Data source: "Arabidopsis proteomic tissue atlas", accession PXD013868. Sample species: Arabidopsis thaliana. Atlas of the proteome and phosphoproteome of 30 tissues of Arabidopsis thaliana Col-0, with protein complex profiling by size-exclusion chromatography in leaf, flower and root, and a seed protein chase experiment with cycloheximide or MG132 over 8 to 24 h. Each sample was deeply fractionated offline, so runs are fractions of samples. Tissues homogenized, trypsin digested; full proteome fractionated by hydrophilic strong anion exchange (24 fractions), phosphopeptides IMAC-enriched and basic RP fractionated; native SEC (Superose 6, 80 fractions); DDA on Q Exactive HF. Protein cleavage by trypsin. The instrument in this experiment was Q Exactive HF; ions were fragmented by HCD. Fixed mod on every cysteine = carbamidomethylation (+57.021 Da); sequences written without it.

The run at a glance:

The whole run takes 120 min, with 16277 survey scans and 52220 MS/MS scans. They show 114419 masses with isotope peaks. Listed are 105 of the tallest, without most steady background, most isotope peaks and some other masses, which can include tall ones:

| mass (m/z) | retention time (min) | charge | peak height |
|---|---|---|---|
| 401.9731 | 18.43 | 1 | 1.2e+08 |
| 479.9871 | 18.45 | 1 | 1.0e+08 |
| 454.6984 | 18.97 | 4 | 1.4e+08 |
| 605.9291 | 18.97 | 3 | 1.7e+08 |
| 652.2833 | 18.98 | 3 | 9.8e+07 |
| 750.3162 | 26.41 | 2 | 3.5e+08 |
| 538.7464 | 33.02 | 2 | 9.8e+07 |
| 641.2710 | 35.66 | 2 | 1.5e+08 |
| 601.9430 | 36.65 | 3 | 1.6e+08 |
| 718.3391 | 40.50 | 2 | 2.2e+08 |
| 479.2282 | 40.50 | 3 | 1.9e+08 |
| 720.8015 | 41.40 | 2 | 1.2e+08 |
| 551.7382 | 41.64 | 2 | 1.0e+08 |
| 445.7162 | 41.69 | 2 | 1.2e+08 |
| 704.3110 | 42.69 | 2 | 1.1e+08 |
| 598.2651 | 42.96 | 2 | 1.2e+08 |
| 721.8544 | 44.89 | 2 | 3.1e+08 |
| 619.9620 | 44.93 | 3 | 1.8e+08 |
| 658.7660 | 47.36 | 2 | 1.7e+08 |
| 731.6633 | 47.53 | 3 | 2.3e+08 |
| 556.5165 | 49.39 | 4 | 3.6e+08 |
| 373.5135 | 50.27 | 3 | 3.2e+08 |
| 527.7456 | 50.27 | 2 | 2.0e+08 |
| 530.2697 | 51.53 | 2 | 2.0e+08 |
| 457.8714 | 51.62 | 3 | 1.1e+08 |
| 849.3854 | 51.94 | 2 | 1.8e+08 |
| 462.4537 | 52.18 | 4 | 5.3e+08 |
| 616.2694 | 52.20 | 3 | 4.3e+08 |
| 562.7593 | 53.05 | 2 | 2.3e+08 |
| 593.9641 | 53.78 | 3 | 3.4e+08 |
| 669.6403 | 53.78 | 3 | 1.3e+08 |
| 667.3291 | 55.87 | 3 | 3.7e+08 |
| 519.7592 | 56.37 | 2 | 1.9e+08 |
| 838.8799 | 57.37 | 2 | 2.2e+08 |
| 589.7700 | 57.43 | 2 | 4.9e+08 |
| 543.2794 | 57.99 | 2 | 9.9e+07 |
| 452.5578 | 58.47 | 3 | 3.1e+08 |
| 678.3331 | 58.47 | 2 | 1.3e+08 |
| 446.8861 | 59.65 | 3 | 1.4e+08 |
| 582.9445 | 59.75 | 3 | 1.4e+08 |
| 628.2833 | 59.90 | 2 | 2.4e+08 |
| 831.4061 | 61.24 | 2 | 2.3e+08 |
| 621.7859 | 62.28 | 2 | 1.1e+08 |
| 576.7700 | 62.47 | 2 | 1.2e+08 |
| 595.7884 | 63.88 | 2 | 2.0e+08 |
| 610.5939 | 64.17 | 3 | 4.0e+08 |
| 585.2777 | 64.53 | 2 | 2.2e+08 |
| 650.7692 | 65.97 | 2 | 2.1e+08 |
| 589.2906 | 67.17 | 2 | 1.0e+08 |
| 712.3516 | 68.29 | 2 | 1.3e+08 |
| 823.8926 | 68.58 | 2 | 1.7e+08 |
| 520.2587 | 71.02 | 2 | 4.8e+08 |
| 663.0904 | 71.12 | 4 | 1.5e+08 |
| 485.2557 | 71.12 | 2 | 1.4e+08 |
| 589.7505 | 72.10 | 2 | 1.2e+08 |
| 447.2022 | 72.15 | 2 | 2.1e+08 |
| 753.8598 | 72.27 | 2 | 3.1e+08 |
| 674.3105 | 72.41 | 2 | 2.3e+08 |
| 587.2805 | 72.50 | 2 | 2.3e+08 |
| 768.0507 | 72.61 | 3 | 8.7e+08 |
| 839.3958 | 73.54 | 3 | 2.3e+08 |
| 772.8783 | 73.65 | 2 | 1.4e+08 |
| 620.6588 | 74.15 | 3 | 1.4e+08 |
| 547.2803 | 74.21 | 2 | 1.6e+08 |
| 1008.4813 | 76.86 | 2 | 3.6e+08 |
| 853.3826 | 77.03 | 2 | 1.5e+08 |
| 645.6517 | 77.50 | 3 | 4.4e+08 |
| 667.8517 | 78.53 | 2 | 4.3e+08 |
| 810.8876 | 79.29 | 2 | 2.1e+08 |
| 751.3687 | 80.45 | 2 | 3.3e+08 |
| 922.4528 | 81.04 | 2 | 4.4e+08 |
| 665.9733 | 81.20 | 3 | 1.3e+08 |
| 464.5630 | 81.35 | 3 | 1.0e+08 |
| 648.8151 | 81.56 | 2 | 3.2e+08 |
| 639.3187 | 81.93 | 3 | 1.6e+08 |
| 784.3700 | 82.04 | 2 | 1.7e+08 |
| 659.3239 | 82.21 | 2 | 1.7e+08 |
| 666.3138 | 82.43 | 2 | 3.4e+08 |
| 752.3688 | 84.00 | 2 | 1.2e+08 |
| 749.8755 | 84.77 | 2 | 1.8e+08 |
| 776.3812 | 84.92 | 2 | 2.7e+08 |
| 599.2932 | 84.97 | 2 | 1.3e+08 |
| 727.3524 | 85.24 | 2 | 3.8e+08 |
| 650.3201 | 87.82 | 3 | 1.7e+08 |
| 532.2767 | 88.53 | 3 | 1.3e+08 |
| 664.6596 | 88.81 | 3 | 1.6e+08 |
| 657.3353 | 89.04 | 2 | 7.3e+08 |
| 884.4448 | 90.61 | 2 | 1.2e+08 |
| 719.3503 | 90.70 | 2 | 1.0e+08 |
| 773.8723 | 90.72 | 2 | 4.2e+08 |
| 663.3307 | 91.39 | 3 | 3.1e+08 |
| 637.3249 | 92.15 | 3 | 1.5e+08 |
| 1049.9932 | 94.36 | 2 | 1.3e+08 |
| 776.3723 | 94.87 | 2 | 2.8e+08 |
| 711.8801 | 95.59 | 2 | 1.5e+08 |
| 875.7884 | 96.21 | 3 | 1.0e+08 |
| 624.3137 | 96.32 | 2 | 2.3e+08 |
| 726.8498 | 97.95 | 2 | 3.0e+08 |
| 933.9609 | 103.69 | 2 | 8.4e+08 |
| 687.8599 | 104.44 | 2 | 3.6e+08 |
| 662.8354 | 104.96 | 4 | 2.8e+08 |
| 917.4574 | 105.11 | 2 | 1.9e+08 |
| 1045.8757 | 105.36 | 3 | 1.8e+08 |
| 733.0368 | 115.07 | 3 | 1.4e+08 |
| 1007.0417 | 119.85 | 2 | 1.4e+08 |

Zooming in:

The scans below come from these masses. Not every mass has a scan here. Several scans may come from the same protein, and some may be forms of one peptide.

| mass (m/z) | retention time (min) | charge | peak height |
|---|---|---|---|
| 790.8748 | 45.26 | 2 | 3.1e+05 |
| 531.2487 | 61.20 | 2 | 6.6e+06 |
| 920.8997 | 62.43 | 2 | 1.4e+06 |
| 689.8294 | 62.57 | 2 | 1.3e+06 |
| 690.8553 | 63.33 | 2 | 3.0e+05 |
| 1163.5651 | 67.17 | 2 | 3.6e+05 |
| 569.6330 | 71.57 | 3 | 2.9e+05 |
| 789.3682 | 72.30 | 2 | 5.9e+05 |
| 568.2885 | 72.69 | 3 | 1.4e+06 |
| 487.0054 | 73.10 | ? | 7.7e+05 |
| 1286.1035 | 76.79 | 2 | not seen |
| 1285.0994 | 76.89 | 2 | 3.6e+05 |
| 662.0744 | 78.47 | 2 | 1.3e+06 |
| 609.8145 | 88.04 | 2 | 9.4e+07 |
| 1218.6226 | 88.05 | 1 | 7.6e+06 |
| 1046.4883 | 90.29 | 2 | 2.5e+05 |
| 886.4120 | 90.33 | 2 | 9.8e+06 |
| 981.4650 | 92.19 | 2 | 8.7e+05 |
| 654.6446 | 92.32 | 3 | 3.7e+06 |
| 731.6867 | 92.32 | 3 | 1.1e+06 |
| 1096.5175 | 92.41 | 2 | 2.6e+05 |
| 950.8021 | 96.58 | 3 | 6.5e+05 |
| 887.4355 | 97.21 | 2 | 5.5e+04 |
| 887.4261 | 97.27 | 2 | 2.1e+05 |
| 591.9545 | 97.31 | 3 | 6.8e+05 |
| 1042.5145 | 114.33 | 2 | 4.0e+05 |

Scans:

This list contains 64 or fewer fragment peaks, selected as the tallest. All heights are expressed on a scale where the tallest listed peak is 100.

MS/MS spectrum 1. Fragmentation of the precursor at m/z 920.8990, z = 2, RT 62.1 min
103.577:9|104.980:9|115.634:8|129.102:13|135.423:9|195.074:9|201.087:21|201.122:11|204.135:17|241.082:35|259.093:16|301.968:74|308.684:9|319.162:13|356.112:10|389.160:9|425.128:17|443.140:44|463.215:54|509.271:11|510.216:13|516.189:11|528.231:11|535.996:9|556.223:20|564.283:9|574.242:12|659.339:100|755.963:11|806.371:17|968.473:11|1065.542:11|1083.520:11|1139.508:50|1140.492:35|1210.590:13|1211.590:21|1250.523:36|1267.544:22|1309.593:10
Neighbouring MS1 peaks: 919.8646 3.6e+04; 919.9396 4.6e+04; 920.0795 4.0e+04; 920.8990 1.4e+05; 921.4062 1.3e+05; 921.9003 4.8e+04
Peak assignments:
* 204.135 = y2 +GK
* 319.162 = y3 +D
* 463.215 = y5 +GS
* 659.339 = y7 +PV
* 806.371 = y8 +M[+15.9949]
* 1139.508 = y11 +GEF
* 259.093 = b2 +EE
* 574.242 = b5 +DSI
* 129.102 = y1-H2O
* 1250.523 = y12-NH3
* 241.082 = b2-H2O
* 356.112 = b3-H2O
* 443.140 = b4-H2O
* 556.223 = b5-H2O
* 201.122 = internal SI
Proposed sequence: EEDSIQGEFM[+15.9949]PVGSDGK, 99%
Protein: T1B9.16 protein (T1B9.16, Q9SFU8)

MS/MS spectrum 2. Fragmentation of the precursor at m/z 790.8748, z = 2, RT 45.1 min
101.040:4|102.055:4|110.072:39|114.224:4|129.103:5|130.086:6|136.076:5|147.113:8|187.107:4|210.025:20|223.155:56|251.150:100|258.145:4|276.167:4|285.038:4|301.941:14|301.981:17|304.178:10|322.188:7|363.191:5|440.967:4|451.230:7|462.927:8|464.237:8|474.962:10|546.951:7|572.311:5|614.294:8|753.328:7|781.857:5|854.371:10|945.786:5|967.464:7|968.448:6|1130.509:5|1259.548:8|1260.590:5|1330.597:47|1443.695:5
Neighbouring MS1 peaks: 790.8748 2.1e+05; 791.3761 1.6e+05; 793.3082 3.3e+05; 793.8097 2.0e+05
Peak assignments:
* 147.113 = y1 +K
* 363.191 = y3 +SE
* 464.237 = y4 +T
* 753.328 = y7 +SSD
* 854.371 = y8 +T
* 967.464 = y9 +I
* 1130.509 = y10 +Y
* 1259.548 = y11 +E
* 1330.597 = y12 +A
* 1443.695 = y13 +L
* 251.150 = b2 +HL
* 322.188 = b3 +A
* 451.230 = b4 +E
* 614.294 = b5 +Y
* 129.103 = y1-H2O
* 130.086 = y1-NH3
* 258.145 = y2-H2O
* 304.178 = b3-H2O
* 223.155 = a2
* 781.857 = precursor-H2O^2
* 102.055 = Imm-E
* 110.072 = Imm-H
* 136.076 = Imm-Y
Proposed sequence: HLAEYITSSDTSEK, 99%
Protein: Transducin family protein / WD-40 repeat family protein (At2g46560, F4IJ68)

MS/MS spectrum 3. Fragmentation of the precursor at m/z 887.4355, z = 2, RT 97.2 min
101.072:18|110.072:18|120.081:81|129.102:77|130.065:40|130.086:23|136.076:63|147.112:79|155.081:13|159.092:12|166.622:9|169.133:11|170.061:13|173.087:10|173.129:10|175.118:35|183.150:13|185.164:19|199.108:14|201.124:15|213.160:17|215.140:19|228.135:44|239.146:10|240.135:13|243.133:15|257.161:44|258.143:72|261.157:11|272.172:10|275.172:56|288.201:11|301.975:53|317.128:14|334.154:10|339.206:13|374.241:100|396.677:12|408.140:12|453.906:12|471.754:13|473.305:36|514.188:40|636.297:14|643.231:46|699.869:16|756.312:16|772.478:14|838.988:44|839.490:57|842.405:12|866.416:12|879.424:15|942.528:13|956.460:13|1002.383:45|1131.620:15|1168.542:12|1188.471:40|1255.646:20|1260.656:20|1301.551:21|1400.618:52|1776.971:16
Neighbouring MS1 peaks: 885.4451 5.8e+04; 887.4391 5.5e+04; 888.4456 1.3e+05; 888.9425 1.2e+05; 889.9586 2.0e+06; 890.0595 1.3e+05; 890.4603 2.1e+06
Peak assignments:
* 147.112 = y1 +K
* 275.172 = y2 +Q
* 374.241 = y3 +V
* 473.305 = y4 +V
* 772.478 = y6 +WL
* 1131.620 = y9 +LMD
* 1260.656 = y10 +E
* 514.188 = b5
* 643.231 = b6 +E
* 756.312 = b7 +L
* 1002.383 = b9 +MD
* 1188.471 = b10 +W
* 1301.551 = b11 +L
* 1400.618 = b12 +V
* 129.102 = y1-H2O
* 130.086 = y1-NH3
* 257.161 = y2-H2O
* 258.143 = y2-NH3
* 185.164 = internal LV-CO
* 213.160 = internal LV
* 215.140 = internal EL-CO
* 228.135 = internal VQ
* 243.133 = internal EL
* 101.072 = Imm-Q
* 110.072 = Imm-H
* 159.092 = Imm-W
Proposed sequence: DSSSHELMDWLVVQK, 90%
Protein: Probable xyloglucan galactosyltransferase GT14 (GT14, Q84R16)

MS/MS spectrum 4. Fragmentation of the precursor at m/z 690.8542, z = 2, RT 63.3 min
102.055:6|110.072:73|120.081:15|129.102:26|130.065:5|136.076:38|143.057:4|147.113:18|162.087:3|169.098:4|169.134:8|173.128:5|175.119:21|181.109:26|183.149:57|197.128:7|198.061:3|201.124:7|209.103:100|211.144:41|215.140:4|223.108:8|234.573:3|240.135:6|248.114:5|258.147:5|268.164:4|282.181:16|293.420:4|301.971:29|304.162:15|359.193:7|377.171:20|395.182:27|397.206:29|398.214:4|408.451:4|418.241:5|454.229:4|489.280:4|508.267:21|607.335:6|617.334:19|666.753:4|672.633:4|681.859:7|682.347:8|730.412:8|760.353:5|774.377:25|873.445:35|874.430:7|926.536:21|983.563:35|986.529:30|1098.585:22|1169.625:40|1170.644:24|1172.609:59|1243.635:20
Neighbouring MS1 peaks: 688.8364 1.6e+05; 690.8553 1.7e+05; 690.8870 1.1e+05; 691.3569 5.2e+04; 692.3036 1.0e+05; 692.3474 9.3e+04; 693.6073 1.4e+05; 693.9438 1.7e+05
Peak assignments:
* 175.119 = y1 +R
* 304.162 = y2 +E
* 774.377 = y7
* 873.445 = y8 +V
* 986.529 = y9 +I
* 1172.609 = y10 +W
* 1243.635 = y11 +A
* 209.103 = b2 +HA
* 395.182 = b3 +W
* 508.267 = b4 +I
* 607.335 = b5 +V
* 377.171 = b3-H2O
* 181.109 = a2
* 682.347 = precursor-NH3^2
* 102.055 = Imm-E
* 110.072 = Imm-H
Proposed sequence: HAWIVGNGLEER, 99%
Protein: T1B9.16 protein (T1B9.16, Q9SFU8)

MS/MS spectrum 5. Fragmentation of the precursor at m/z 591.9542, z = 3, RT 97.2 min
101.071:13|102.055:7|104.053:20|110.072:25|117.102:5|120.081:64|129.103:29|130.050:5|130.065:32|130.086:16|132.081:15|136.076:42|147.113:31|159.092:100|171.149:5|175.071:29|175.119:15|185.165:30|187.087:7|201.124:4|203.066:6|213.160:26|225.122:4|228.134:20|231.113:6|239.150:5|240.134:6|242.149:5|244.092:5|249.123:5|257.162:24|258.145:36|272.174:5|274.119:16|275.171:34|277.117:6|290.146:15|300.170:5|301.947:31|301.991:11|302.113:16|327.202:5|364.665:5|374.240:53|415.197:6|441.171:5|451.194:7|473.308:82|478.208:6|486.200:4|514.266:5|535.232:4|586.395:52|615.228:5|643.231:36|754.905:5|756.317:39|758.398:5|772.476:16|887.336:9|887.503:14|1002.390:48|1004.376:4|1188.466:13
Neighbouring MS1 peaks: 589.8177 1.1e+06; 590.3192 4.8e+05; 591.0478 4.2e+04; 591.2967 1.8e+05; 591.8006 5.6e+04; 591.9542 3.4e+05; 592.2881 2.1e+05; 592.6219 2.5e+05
The same neutral mass as scan 3, at another charge and at about the same time. The peaks in common include that scan's b7, b9, b10, y1, y2, y3, y4 and y6.
Peak assignments:
* 147.113 = y1 +K
* 275.171 = y2 +Q
* 374.240 = y3 +V
* 473.308 = y4 +V
* 586.395 = y5 +L
* 772.476 = y6 +W
* 887.503 = y7 +D
* 203.066 = b2 +DS
* 643.231 = b6
* 756.317 = b7 +L
* 1002.390 = b9 +MD
* 1188.466 = b10 +W
* 129.103 = y1-H2O
* 130.086 = y1-NH3
* 257.162 = y2-H2O
* 258.145 = y2-NH3
* 175.071 = a2
* 185.165 = internal LV-CO
* 213.160 = internal LV
* 228.134 = internal VQ
* 272.174 = internal WL-CO
* 274.119 = internal DW-CO
* 300.170 = internal WL
* 302.113 = internal DW
* 327.202 = internal VVQ
* 415.197 = internal DWL
* 441.171 = internal SSHE
* 514.266 = internal DWLV
* 101.071 = Imm-Q
* 102.055 = Imm-E
* 104.053 = Imm-M
* 110.072 = Imm-H
* 159.092 = Imm-W
Proposed sequence: DSSSHELMDWLVVQK, 99%
Protein: Probable xyloglucan galactosyltransferase GT14 (GT14, Q84R16)

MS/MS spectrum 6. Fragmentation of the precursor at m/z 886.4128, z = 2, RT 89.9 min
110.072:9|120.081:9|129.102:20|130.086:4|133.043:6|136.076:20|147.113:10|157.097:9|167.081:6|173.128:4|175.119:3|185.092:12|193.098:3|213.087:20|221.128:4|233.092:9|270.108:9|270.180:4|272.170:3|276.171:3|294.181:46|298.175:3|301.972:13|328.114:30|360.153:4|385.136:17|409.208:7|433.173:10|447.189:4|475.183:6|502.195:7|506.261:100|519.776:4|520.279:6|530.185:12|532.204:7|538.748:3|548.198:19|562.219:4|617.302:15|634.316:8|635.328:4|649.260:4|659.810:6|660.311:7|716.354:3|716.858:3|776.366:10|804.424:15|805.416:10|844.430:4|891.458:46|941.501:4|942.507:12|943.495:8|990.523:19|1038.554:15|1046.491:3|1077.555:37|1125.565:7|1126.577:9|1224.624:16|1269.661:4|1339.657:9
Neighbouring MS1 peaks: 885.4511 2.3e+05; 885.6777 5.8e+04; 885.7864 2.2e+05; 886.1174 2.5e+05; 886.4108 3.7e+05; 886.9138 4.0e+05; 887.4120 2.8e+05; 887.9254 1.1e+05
Peak assignments:
* 147.113 = y1 +K
* 294.181 = y2 +F
* 409.208 = y3 +D
* 506.261 = y4 +P
* 634.316 = y5 +Q
* 804.424 = y7 +GL
* 891.458 = y8 +S
* 990.523 = y9 +V
* 1077.555 = y10 +S
* 1224.624 = y11 +F
* 1339.657 = y12 +D
* 776.366 = y14^2 +PD
* 433.173 = b4
* 548.198 = b5 +D
* 129.102 = y1-H2O
* 130.086 = y1-NH3
* 276.171 = y2-H2O
* 530.185 = b5-H2O
* 193.098 = a2
* 185.092 = internal PD-CO
* 213.087 = internal PD
* 270.108 = internal GPD
* 328.114 = internal PDD
* 360.153 = internal PDF
* 385.136 = internal GPDD
* 475.183 = internal PDDF
* 120.081 = Imm-F
* 136.076 = Imm-Y
Proposed sequence: YGPDDFSVSGLQPDFK, 99%
Protein: Haloacid dehalogenase-like hydrolase domain-containing protein At2g33255 (At2g33255, Q8RYE9)

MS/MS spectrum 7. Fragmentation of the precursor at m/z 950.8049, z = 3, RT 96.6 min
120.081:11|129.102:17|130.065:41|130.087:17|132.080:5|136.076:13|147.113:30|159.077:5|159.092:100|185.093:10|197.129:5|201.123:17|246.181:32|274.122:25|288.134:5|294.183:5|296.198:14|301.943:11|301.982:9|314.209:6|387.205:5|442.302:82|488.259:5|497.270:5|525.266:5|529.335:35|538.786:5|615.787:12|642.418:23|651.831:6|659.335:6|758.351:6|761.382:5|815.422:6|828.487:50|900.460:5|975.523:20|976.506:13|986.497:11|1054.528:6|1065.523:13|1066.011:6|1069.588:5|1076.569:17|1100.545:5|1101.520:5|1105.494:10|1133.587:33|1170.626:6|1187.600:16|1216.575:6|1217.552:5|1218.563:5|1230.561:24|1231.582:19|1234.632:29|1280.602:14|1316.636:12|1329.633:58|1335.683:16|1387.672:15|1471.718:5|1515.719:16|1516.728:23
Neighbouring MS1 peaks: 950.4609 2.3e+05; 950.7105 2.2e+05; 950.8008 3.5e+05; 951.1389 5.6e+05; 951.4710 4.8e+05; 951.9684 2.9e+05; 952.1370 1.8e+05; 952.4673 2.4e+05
Peak assignments:
* 147.113 = y1 +K
* 246.181 = y2 +V
* 442.302 = y4 +PV
* 529.335 = y5 +S
* 642.418 = y6 +L
* 828.487 = y8 +GE
* 975.523 = y9 +M[+15.9949]
* 488.259 = y9^2
* 1076.569 = y10 +T
* 538.786 = y10^2
* 1133.587 = y11 +G
* 1234.632 = y12 +T
* 1335.683 = y13 +T
* 761.382 = y14^2 +W
* 201.123 = b2 +IS
* 314.209 = b3 +L
* 986.497 = b9
* 1101.520 = b10 +D
* 1230.561 = b11 +E
* 615.787 = b11^2
* 1329.633 = b12 +V
* 1515.719 = b13 +W
* 758.351 = b13^2
* 129.102 = y1-H2O
* 130.087 = y1-NH3
* 1069.588 = y11-CH4SO
* 1216.575 = y22-H2O^2
* 1316.636 = y24-H2O^2
* 296.198 = b3-H2O
* 659.335 = b6-H2O
* 159.077 = internal TG
* 185.093 = internal SP
* 197.129 = internal PV
* 288.134 = internal WT
* 387.205 = internal VWT
* 120.081 = Imm-F
* 159.092 = Imm-W
* 1516.728 = b13 M+1
Proposed sequence: ISLSEFHTADEVWTTGTM[+15.9949]GELSPVVK, 99%
Protein: Branched-chain-amino-acid aminotransferase-like protein 2 (At5g27410, Q9ASR4)

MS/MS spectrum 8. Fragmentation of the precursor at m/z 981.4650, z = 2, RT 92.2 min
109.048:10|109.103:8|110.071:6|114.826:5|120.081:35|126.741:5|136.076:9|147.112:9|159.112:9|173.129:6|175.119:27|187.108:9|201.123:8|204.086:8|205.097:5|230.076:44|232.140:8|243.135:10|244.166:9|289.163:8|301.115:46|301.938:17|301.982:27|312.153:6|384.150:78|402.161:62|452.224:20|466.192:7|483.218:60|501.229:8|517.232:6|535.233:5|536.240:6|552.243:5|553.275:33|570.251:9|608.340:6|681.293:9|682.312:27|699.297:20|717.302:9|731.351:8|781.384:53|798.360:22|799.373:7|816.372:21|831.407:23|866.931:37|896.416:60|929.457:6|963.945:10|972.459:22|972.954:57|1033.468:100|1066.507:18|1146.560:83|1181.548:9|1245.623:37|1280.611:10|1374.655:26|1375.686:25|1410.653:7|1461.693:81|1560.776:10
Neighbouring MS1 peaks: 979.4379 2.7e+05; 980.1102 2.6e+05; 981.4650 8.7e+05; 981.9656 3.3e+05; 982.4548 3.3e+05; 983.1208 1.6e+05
Peak assignments:
* 175.119 = y1 +R
* 289.163 = y2 +N
* 452.224 = y3 +Y
* 553.275 = y4 +T
* 682.312 = y5 +E
* 781.384 = y6 +V
* 896.416 = y7 +D
* 1033.468 = y8 +H
* 517.232 = y8^2
* 1146.560 = y9 +L
* 1245.623 = y10 +V
* 1374.655 = y11 +E
* 1461.693 = y12 +S
* 731.351 = y12^2
* 1560.776 = y13 +V
* 831.407 = y14^2 +T
* 866.931 = y15^2 +A
* 230.076 = b2 +ND
* 301.115 = b3 +A
* 402.161 = b4 +T
* 501.229 = b5 +V
* 717.302 = b7 +SE
* 816.372 = b8 +V
* 929.457 = b9 +L
* 1066.507 = b10 +H
* 1181.548 = b11 +D
* 1280.611 = b12 +V
* 536.240 = y4-NH3
* 384.150 = b4-H2O
* 483.218 = b5-H2O
* 570.251 = b6-H2O
* 699.297 = b7-H2O
* 798.360 = b8-H2O
* 972.459 = precursor-H2O^2
* 972.954 = precursor-NH3^2
* 159.112 = internal VS-CO
* 173.129 = internal TV-CO
* 187.108 = internal VS
* 201.123 = internal TV
* 110.071 = Imm-H
* 136.076 = Imm-Y
Proposed sequence: NDATVSEVLHDVETYNR, 99%
Protein: E3 ubiquitin-protein ligase RNF170-like protein (DUF 1232) (At1g22510, F4I1E4)

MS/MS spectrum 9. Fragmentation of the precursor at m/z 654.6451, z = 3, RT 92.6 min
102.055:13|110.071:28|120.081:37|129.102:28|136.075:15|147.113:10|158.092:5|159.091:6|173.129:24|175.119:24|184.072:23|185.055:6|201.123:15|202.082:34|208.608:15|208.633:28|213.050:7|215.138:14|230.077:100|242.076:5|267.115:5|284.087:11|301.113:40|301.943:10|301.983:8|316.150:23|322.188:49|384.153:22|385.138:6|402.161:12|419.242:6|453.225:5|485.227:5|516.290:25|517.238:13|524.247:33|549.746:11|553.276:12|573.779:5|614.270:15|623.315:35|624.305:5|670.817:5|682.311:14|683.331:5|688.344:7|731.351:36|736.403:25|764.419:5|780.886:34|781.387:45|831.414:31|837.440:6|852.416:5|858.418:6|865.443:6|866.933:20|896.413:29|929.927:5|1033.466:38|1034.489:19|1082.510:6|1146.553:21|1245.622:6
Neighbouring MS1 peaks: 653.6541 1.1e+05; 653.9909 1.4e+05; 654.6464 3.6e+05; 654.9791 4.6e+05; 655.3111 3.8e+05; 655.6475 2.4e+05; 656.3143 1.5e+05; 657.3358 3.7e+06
Same neutral mass as scan 8, in a different charge state and at about the same time. Recurring here: that scan's y7, y8, y8^2, y9, y10, y12^2, y14^2 and y15^2.
Peak assignments:
* 175.119 = y1 +R
* 553.276 = y4 +TYN
* 682.311 = y5 +E
* 781.387 = y6 +V
* 896.413 = y7 +D
* 1033.466 = y8 +H
* 517.238 = y8^2
* 1146.553 = y9 +L
* 573.779 = y9^2
* 1245.622 = y10 +V
* 623.315 = y10^2
* 731.351 = y12^2 +SE
* 780.886 = y13^2 +V
* 831.414 = y14^2 +T
* 866.933 = y15^2 +A
* 230.077 = b2 +ND
* 301.113 = b3 +A
* 402.161 = b4 +T
* 158.092 = y1-NH3
* 858.418 = y15-NH3^2
* 213.050 = b2-NH3
* 284.087 = b3-NH3
* 384.153 = b4-H2O
* 385.138 = b4-NH3
* 202.082 = a2
* 173.129 = internal TV-CO
* 201.123 = internal TV
* 316.150 = internal VSE
* 102.055 = Imm-E
* 110.071 = Imm-H
* 136.075 = Imm-Y
Proposed sequence: NDATVSEVLHDVETYNR, 99%
Protein: E3 ubiquitin-protein ligase RNF170-like protein (DUF 1232) (At1g22510, F4I1E4)

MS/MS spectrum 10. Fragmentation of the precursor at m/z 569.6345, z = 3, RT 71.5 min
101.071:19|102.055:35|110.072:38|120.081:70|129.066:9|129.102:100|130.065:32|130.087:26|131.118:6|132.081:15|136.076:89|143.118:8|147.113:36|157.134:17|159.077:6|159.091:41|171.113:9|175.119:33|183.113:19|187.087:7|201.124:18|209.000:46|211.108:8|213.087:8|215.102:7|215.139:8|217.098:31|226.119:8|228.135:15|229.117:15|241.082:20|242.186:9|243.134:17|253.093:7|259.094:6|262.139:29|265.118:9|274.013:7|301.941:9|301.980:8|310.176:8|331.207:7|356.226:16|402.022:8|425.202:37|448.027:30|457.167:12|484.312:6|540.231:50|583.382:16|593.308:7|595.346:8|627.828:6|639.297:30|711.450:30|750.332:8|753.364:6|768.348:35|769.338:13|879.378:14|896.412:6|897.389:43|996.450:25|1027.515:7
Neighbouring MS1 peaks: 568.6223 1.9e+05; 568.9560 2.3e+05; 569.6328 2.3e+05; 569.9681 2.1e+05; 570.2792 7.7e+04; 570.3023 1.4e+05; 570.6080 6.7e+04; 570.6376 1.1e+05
Peak assignments:
* 147.113 = y1 +K
* 262.139 = y2 +D
* 425.202 = y3 +Y
* 540.231 = y4 +D
* 639.297 = y5 +V
* 768.348 = y6 +E
* 897.389 = y7 +E
* 996.450 = y8 +V
* 242.186 = b2 +LK
* 484.312 = b4 +LE
* 583.382 = b5 +V
* 711.450 = b6 +Q
* 356.226 = b6^2
* 129.102 = y1-H2O
* 130.087 = y1-NH3
* 750.332 = y6-H2O
* 879.378 = y7-H2O
* 101.071 = Imm-Q
* 102.055 = Imm-E
* 136.076 = Imm-Y
Proposed sequence: LKLEVQVEEVDYDK, 99%
Protein: Protein PELOTA 1 (PEL1, Q9ZT87) (or a close relative)

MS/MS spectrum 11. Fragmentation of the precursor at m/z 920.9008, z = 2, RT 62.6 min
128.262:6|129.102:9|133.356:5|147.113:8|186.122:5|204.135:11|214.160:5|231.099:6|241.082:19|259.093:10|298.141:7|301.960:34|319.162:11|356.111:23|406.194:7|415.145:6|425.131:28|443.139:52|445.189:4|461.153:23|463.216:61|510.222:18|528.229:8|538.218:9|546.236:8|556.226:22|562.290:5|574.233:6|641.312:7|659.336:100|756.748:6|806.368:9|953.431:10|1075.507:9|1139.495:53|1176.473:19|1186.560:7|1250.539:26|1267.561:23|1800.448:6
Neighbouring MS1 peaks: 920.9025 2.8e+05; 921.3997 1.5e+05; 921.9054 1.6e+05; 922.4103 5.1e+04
The same precursor as scan 1. Shared peaks include scan 1's b2, b5, y2, y3, y5, y7, y8 and y11.
Peak assignments:
* 147.113 = y1 +K
* 204.135 = y2 +G
* 319.162 = y3 +D
* 406.194 = y4 +S
* 463.216 = y5 +G
* 562.290 = y6 +V
* 659.336 = y7 +P
* 806.368 = y8 +M[+15.9949]
* 953.431 = y9 +F
* 1139.495 = y11 +GE
* 1267.561 = y12 +Q
* 259.093 = b2 +EE
* 461.153 = b4 +DS
* 574.233 = b5 +I
* 129.102 = y1-H2O
* 186.122 = y2-H2O
* 1075.507 = y11-CH4SO
* 1250.539 = y12-NH3
* 241.082 = b2-H2O
* 356.111 = b3-H2O
* 443.139 = b4-H2O
* 556.226 = b5-H2O
* 231.099 = a2
Proposed sequence: EEDSIQGEFM[+15.9949]PVGSDGK, 99%
Protein: T1B9.16 protein (T1B9.16, Q9SFU8)

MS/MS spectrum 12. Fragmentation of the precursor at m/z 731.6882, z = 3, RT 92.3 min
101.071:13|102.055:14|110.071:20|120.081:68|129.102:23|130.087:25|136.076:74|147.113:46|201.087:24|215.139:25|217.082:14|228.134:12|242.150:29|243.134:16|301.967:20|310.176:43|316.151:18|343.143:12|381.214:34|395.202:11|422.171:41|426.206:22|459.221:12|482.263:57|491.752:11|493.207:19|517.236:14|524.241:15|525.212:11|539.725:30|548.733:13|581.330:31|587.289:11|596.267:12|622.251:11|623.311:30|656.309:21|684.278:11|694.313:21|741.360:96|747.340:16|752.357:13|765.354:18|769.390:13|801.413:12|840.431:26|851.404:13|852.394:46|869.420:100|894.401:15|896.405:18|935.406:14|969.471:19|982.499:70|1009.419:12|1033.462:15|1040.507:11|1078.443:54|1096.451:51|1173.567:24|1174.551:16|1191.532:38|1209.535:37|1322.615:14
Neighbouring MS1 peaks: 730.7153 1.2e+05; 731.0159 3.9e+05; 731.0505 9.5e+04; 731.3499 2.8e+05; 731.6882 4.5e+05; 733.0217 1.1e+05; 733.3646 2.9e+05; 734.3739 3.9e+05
Peak assignments:
* 147.113 = y1 +K
* 310.176 = y2 +Y
* 381.214 = y3 +A
* 482.263 = y4 +T
* 581.330 = y5 +V
* 741.360 = y6 +C
* 869.420 = y7 +Q
* 982.499 = y8 +L
* 491.752 = y8^2
* 694.313 = b6
* 765.354 = b7 +A
* 894.401 = b8 +E
* 1009.419 = b9 +D
* 1096.451 = b10 +S
* 548.733 = b10^2
* 1209.535 = b11 +L
* 1322.615 = b12 +L
* 129.102 = y1-H2O
* 130.087 = y1-NH3
* 851.404 = y7-H2O
* 852.394 = y7-NH3
* 426.206 = y7-H2O^2
* 747.340 = b7-H2O
* 1078.443 = b10-H2O
* 539.725 = b10-H2O^2
* 1191.532 = b11-H2O
* 596.267 = b11-H2O^2
* 102.055 = a1
* 201.087 = internal AE
* 228.134 = internal NL
* 242.150 = internal LQ
* 316.151 = internal DSL
* 101.071 = Imm-Q
* 110.071 = Imm-H
* 136.076 = Imm-Y
Proposed sequence: EENLHAAEDSLLQCVTAYK via the M+2 peak, 99%
Protein: Tetratricopeptide repeat (TPR)-like superfamily protein (At5g37590, F4K786)

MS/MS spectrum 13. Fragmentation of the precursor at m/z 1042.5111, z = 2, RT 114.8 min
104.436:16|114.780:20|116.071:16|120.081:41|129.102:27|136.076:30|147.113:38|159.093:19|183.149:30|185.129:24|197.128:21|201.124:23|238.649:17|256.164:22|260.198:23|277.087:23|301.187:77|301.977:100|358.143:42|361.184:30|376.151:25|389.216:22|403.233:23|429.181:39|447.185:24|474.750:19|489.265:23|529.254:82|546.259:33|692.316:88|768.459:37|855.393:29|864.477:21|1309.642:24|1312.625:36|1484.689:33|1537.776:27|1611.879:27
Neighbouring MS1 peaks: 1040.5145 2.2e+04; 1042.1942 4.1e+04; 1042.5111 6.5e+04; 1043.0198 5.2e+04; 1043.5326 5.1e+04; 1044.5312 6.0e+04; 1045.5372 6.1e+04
Peak assignments:
* 529.254 = y4
* 692.316 = y5 +Y
* 855.393 = y6 +Y
* 1309.642 = y10
* 1537.776 = y12 +LD
* 277.087 = b2 +EM[+15.9949]
* 376.151 = b3 +V
* 447.185 = b4 +A
* 546.259 = b5 +V
* 358.143 = b3-H2O
* 429.181 = b4-H2O
* 136.076 = Imm-Y
Proposed sequence: EM[+15.9949]VAVLDLDILYYPCPR via the M+1 peak, 99%
Protein: GST N-terminal domain-containing protein (Q8LAP7)

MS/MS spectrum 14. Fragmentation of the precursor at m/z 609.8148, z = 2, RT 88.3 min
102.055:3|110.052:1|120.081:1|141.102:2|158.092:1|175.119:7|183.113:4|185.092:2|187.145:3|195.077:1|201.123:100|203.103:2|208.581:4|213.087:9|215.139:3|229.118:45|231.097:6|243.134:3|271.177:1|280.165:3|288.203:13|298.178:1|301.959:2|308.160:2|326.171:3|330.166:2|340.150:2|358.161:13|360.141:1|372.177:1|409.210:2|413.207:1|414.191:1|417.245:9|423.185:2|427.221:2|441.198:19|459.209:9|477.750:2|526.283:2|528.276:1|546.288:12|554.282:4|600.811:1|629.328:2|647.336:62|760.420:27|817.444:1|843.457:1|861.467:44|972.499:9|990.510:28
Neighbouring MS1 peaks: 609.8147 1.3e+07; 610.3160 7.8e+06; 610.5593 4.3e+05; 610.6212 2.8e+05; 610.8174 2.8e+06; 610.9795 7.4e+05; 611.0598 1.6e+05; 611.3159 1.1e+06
Peak assignments:
* 175.119 = y1 +R
* 288.203 = y2 +L
* 417.245 = y3 +E
* 546.288 = y4 +E
* 647.336 = y5 +T
* 760.420 = y6 +I
* 861.467 = y7 +T
* 990.510 = y8 +E
* 229.118 = b2 +DL
* 358.161 = b3 +E
* 459.209 = b4 +T
* 158.092 = y1-NH3
* 271.177 = y2-NH3
* 528.276 = y4-H2O
* 629.328 = y5-H2O
* 843.457 = y7-H2O
* 972.499 = y8-H2O
* 340.150 = b3-H2O
* 441.198 = b4-H2O
* 554.282 = b5-H2O
* 201.123 = a2
* 330.166 = a3
* 600.811 = precursor-H2O^2
* 187.145 = internal TI-CO
* 203.103 = internal ET-CO
* 213.087 = internal ET-H2O
* 215.139 = internal TI
* 231.097 = internal ET
* 243.134 = internal LE
* 360.141 = internal TEE
* 372.177 = internal EEL
* 102.055 = Imm-E
Proposed sequence: DLETITEELR, 99%
Protein: Obg-like ATPase 1 (YchF1, Q9SA73)

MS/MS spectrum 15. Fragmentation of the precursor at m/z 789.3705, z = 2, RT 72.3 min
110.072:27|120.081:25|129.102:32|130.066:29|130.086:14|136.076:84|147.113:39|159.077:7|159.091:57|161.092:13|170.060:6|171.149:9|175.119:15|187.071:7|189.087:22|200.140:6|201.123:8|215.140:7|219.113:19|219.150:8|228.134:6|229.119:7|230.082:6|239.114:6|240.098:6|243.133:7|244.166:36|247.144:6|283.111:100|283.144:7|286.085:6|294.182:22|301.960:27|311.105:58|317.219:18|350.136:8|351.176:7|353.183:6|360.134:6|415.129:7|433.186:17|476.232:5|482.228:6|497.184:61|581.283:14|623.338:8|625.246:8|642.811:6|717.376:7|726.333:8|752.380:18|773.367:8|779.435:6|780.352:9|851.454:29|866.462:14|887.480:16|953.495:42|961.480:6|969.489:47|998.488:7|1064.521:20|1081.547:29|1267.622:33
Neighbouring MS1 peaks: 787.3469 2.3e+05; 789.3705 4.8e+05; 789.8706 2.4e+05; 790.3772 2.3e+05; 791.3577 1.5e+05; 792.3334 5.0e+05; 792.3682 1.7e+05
Peak assignments:
* 147.113 = y1 +K
* 317.219 = y3 +AV
* 779.435 = y7
* 866.462 = y8 +S
* 953.495 = y9 +S
* 1081.547 = y10 +Q
* 1267.622 = y11 +W
* 311.105 = b2 +M[+15.9949]Y
* 497.184 = b3 +W
* 625.246 = b4 +Q
* 129.102 = y1-H2O
* 130.086 = y1-NH3
* 1064.521 = y10-NH3
* 433.186 = b3-CH4SO
* 283.111 = a2
* 780.352 = precursor-H2O^2
* 159.077 = internal GE-CO
* 187.071 = internal GE
* 350.136 = internal GEY
* 136.076 = Imm-Y
* 159.091 = Imm-W
Proposed sequence: M[+15.9949]YWQSSGEYLAVK, 99%
Protein: Eukaryotic translation initiation factor 3 subunit B (TIF3B1, Q9C5Z1)

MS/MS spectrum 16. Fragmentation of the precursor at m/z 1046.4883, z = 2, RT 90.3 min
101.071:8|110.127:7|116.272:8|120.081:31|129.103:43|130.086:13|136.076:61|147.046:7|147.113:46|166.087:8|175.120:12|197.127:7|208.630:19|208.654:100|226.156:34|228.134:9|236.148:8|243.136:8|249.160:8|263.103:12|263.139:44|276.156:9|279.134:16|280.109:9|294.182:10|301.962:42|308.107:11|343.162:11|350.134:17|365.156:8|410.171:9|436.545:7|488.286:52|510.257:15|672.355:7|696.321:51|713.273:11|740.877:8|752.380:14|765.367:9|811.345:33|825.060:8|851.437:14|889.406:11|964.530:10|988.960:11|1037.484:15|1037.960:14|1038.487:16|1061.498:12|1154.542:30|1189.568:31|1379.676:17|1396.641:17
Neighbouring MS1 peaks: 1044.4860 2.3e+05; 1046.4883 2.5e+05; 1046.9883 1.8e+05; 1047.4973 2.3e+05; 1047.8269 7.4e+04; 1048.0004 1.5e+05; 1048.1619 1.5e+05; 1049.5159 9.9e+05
Peak assignments:
* 147.113 = y1 +K
* 276.156 = y2 +E
* 510.257 = y4 +SF
* 696.321 = y6 +GE
* 811.345 = y7 +N[+0.9840]
* 1154.542 = y10 +PVF
* 1379.676 = y12 +PK
* 740.877 = y13^2 +T
* 988.960 = y17^2
* 263.103 = b2 +DF
* 410.171 = b3 +F
* 713.273 = b6 +SDT
* 1396.641 = b12
* 129.103 = y1-H2O
* 130.086 = y1-NH3
* 1037.484 = precursor-H2O^2
* 1037.960 = precursor-NH3^2
* 350.134 = internal FSD
* 120.081 = Imm-F
Proposed sequence: DFFSDTPKPVFN[+0.9840]GESFEK, 99%
Protein: EMB2765 (AXX17_At2g35650, A0A178VV92)

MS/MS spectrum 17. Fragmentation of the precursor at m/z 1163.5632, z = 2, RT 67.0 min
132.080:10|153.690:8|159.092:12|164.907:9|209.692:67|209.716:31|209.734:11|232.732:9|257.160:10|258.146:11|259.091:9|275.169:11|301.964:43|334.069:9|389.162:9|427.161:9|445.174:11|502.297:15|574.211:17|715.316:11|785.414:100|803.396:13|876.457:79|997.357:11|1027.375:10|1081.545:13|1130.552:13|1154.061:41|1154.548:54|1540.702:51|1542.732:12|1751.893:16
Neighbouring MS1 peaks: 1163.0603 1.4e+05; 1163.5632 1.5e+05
Peak assignments:
* 275.169 = y2 +QK
* 502.297 = y4 +NL
* 785.414 = y7 +PGE
* 1751.893 = y15
* 876.457 = y15^2
* 259.091 = b2 +EE
* 445.174 = b3 +W
* 574.211 = b4 +E
* 1540.702 = b12
* 257.160 = y2-H2O
* 258.146 = y2-NH3
* 427.161 = b3-H2O
* 1154.061 = precursor-H2O^2
* 1154.548 = precursor-NH3^2
* 159.092 = Imm-W
Proposed sequence: EEWEPPQERPYVPGENLQK via the M+1 peak, 90%
Protein: a variant or close relative of Eukaryotic translation initiation factor 3 subunit B (TIF3B1, Q9C5Z1)

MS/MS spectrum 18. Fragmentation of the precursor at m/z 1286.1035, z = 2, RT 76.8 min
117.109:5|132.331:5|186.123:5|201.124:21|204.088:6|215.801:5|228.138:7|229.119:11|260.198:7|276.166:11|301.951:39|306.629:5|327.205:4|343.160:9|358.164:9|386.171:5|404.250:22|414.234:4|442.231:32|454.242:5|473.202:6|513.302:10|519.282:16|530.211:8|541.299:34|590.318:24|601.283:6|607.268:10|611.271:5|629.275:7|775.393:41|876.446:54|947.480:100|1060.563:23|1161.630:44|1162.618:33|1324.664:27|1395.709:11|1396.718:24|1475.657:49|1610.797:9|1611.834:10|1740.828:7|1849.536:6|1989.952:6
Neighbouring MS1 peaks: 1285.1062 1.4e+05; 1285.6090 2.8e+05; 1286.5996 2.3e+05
Peak assignments:
* 260.198 = y2 +LK
* 404.250 = y4 +GS
* 519.282 = y5 +D
* 590.318 = y6 +A
* 775.393 = y8 +GQ
* 876.446 = y9 +T
* 947.480 = y10 +A
* 1060.563 = y11 +I
* 1161.630 = y12 +T
* 1324.664 = y13 +Y
* 1395.709 = y14 +A
* 1610.797 = y16 +SQ
* 229.119 = b2 +DL
* 358.164 = b3 +E
* 530.211 = b5 +N[+0.9840]G
* 629.275 = b6 +V
* 611.271 = b6-H2O
* 201.124 = a2
* 601.283 = a6
* 1396.718 = y14 M+1
Proposed sequence: DLEN[+0.9840]GVNSESQAYTIATGQADGSLK via the M+2 peak, 90%
Protein: Transducin family protein / WD-40 repeat family protein (At2g46560, F4IJ68)

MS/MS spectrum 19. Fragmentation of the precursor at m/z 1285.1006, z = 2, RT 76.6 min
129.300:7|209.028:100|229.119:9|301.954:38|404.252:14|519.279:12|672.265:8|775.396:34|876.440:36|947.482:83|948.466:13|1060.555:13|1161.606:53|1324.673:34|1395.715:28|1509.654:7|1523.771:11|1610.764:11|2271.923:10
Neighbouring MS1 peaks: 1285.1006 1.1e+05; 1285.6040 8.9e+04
Peak assignments:
* 404.252 = y4
* 519.279 = y5 +D
* 775.396 = y8 +GQA
* 876.440 = y9 +T
* 947.482 = y10 +A
* 1060.555 = y11 +I
* 1161.606 = y12 +T
* 1324.673 = y13 +Y
* 1395.715 = y14 +A
* 1523.771 = y15 +Q
* 229.119 = b2 +DL
Proposed sequence: DLEN[+0.9840]GVNSESQAYTIATGQADGSLK, 70% / DLENGVN[+0.9840]SESQAYTIATGQADGSLK, 15%
Protein: Transducin family protein / WD-40 repeat family protein (At2g46560, F4IJ68)

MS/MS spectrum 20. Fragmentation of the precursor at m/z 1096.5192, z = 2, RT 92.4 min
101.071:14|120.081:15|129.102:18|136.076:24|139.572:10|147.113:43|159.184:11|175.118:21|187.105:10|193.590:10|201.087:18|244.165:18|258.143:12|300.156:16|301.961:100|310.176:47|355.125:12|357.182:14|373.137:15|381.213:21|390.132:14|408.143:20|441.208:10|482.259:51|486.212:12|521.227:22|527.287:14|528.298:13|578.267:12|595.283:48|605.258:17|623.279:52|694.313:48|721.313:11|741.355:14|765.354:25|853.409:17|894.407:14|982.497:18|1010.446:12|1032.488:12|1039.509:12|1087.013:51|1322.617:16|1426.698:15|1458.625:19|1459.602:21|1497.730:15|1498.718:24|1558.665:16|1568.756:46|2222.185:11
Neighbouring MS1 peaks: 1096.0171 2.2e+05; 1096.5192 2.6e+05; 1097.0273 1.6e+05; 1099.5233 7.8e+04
Peak assignments:
* 147.113 = y1 +K
* 310.176 = y2 +Y
* 381.213 = y3 +A
* 482.259 = y4 +T
* 741.355 = y6 +CV
* 982.497 = y8 +LQ
* 1426.698 = y12
* 1497.730 = y13 +A
* 1568.756 = y14 +A
* 853.409 = y15^2 +H
* 373.137 = b3 +EEN
* 486.212 = b4 +L
* 623.279 = b5 +H
* 694.313 = b6 +A
* 765.354 = b7 +A
* 894.407 = b8 +E
* 1322.617 = b12
* 129.102 = y1-H2O
* 355.125 = b3-H2O
* 605.258 = b5-H2O
* 595.283 = a5
* 1087.013 = precursor-H2O^2
* 201.087 = internal AE
* 101.071 = Imm-Q
* 136.076 = Imm-Y
Proposed sequence: EENLHAAEDSLLQCVTAYK via the M+1 peak, 99%
Protein: Tetratricopeptide repeat (TPR)-like superfamily protein (At5g37590, F4K786)

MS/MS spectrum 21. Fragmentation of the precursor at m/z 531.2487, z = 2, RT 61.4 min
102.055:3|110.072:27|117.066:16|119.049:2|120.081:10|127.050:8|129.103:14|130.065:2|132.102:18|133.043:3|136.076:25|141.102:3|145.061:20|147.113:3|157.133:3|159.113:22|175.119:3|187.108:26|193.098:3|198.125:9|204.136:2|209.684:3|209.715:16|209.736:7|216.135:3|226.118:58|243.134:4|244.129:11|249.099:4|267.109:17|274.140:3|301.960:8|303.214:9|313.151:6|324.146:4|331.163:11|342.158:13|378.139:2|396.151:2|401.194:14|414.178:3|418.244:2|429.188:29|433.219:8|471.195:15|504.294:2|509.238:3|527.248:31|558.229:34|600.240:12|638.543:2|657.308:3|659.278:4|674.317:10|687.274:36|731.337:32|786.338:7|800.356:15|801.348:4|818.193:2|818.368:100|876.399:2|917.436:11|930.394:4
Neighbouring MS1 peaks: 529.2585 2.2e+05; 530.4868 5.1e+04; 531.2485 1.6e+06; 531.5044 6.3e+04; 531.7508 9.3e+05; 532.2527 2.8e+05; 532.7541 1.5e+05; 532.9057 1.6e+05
Peak assignments:
* 132.102 = y1 +L
* 527.248 = y4 +HEE
* 674.317 = y5 +F
* 731.337 = y6 +G
* 818.368 = y7 +S
* 917.436 = y8 +V
* 145.061 = b2 +GS
* 244.129 = b3 +V
* 331.163 = b4 +S
* 801.348 = b8
* 930.394 = b9 +E
* 243.134 = y2-H2O
* 509.238 = y4-H2O
* 800.356 = y7-H2O
* 127.050 = b2-H2O
* 226.118 = b3-H2O
* 313.151 = b4-H2O
* 117.066 = a2
* 216.135 = a3
* 159.113 = internal SV-CO
* 187.108 = internal SV
* 249.099 = internal HE-H2O
* 267.109 = internal HE
* 274.140 = internal SVS
* 342.158 = internal GFH
* 378.139 = internal HEE-H2O
* 396.151 = internal HEE
* 414.178 = internal FHE
* 429.188 = internal SGFH
* 471.195 = internal GFHE
* 102.055 = Imm-E
* 110.072 = Imm-H
* 120.081 = Imm-F
Proposed sequence: GSVSGFHEEL, 99%
Protein: Peptidase M20 dimerisation domain-containing protein (C24_LOCUS25775, A0A5S9YEV2)

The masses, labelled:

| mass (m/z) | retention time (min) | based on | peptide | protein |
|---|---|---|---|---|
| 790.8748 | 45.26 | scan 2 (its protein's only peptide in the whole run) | HLAEYITSSDTSEK | Transducin family protein / WD-40 repeat family protein (F4IJ68) (rests on one peptide) |
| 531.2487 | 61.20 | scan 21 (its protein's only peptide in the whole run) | GSVSGFHEEL | Peptidase M20 dimerisation domain-containing protein (A0A5S9YEV2) (rests on one peptide) |
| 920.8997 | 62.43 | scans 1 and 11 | EEDSIQGEFM[+15.9949]PVGSDGK | T1B9.16 |
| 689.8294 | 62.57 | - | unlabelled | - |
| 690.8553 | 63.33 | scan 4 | HAWIVGNGLEER | T1B9.16 |
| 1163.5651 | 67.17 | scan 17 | EEWEPPQERPYVPGENLQK via the M+1 peak | a variant or close relative of TIF3B1 |
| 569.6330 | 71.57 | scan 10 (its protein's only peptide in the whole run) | LKLEVQVEEVDYDK | PEL1 (or a close relative) (rests on one peptide) |
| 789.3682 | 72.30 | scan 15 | M[+15.9949]YWQSSGEYLAVK | TIF3B1 |
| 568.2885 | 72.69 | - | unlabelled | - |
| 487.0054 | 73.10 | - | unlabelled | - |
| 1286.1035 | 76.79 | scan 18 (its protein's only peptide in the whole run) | DLEN[+0.9840]GVNSESQAYTIATGQADGSLK via the M+2 peak | Transducin family protein / WD-40 repeat family protein (F4IJ68) (rests on one peptide) |
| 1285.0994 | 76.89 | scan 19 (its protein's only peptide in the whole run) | DLEN[+0.9840]GVNSESQAYTIATGQADGSLK (uncertain) | Transducin family protein / WD-40 repeat family protein (F4IJ68) (rests on one peptide) |
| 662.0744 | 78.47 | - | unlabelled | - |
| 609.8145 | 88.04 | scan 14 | DLETITEELR | YchF1 |
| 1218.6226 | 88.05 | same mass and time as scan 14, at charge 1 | DLETITEELR | YchF1 |
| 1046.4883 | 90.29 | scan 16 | DFFSDTPKPVFN[+0.9840]GESFEK | EMB2765 (A0A178VV92) |
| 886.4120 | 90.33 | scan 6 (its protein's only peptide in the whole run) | YGPDDFSVSGLQPDFK | At2g33255 (rests on one peptide) |
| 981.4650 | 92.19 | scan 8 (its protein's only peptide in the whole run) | NDATVSEVLHDVETYNR | E3 ubiquitin-protein ligase RNF170-like protein (DUF 1232) (F4I1E4) (rests on one peptide) |
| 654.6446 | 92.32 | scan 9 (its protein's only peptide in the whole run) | NDATVSEVLHDVETYNR | E3 ubiquitin-protein ligase RNF170-like protein (DUF 1232) (F4I1E4) (rests on one peptide) |
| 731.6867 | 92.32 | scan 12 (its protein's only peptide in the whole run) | EENLHAAEDSLLQCVTAYK via the M+2 peak | Tetratricopeptide repeat (TPR)-like superfamily protein (F4K786) (rests on one peptide) |
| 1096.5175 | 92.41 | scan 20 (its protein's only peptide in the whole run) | EENLHAAEDSLLQCVTAYK via the M+1 peak | Tetratricopeptide repeat (TPR)-like superfamily protein (F4K786) (rests on one peptide) |
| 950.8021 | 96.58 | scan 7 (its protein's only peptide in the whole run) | ISLSEFHTADEVWTTGTM[+15.9949]GELSPVVK | At5g27410 (rests on one peptide) |
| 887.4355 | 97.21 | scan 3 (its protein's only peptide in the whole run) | DSSSHELMDWLVVQK | GT14 (rests on one peptide) |
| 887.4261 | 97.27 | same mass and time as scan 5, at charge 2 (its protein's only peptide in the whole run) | DSSSHELMDWLVVQK | GT14 (rests on one peptide) |
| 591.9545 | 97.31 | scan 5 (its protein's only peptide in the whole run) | DSSSHELMDWLVVQK | GT14 (rests on one peptide) |
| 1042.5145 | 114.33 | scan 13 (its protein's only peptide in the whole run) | EM[+15.9949]VAVLDLDILYYPCPR via the M+1 peak | GST N-terminal domain-containing protein (Q8LAP7) (rests on one peptide) |

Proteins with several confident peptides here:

- Scans 1, 4 and 11: 2 peptides of T1B9.16 protein (T1B9.16, Q9SFU8). These scans cover residues 231-242 and 264-280 of its 605 residues.
- Scans 2, 18 and 19: 2 peptides of Transducin family protein / WD-40 repeat family protein (At2g46560, F4IJ68). These scans cover residues 716-740 and 1039-1052 of its 2513 residues.
- Scans 15 and 17: 2 peptides of Eukaryotic translation initiation factor 3 subunit B (TIF3B1, Q9C5Z1) or of its close relatives.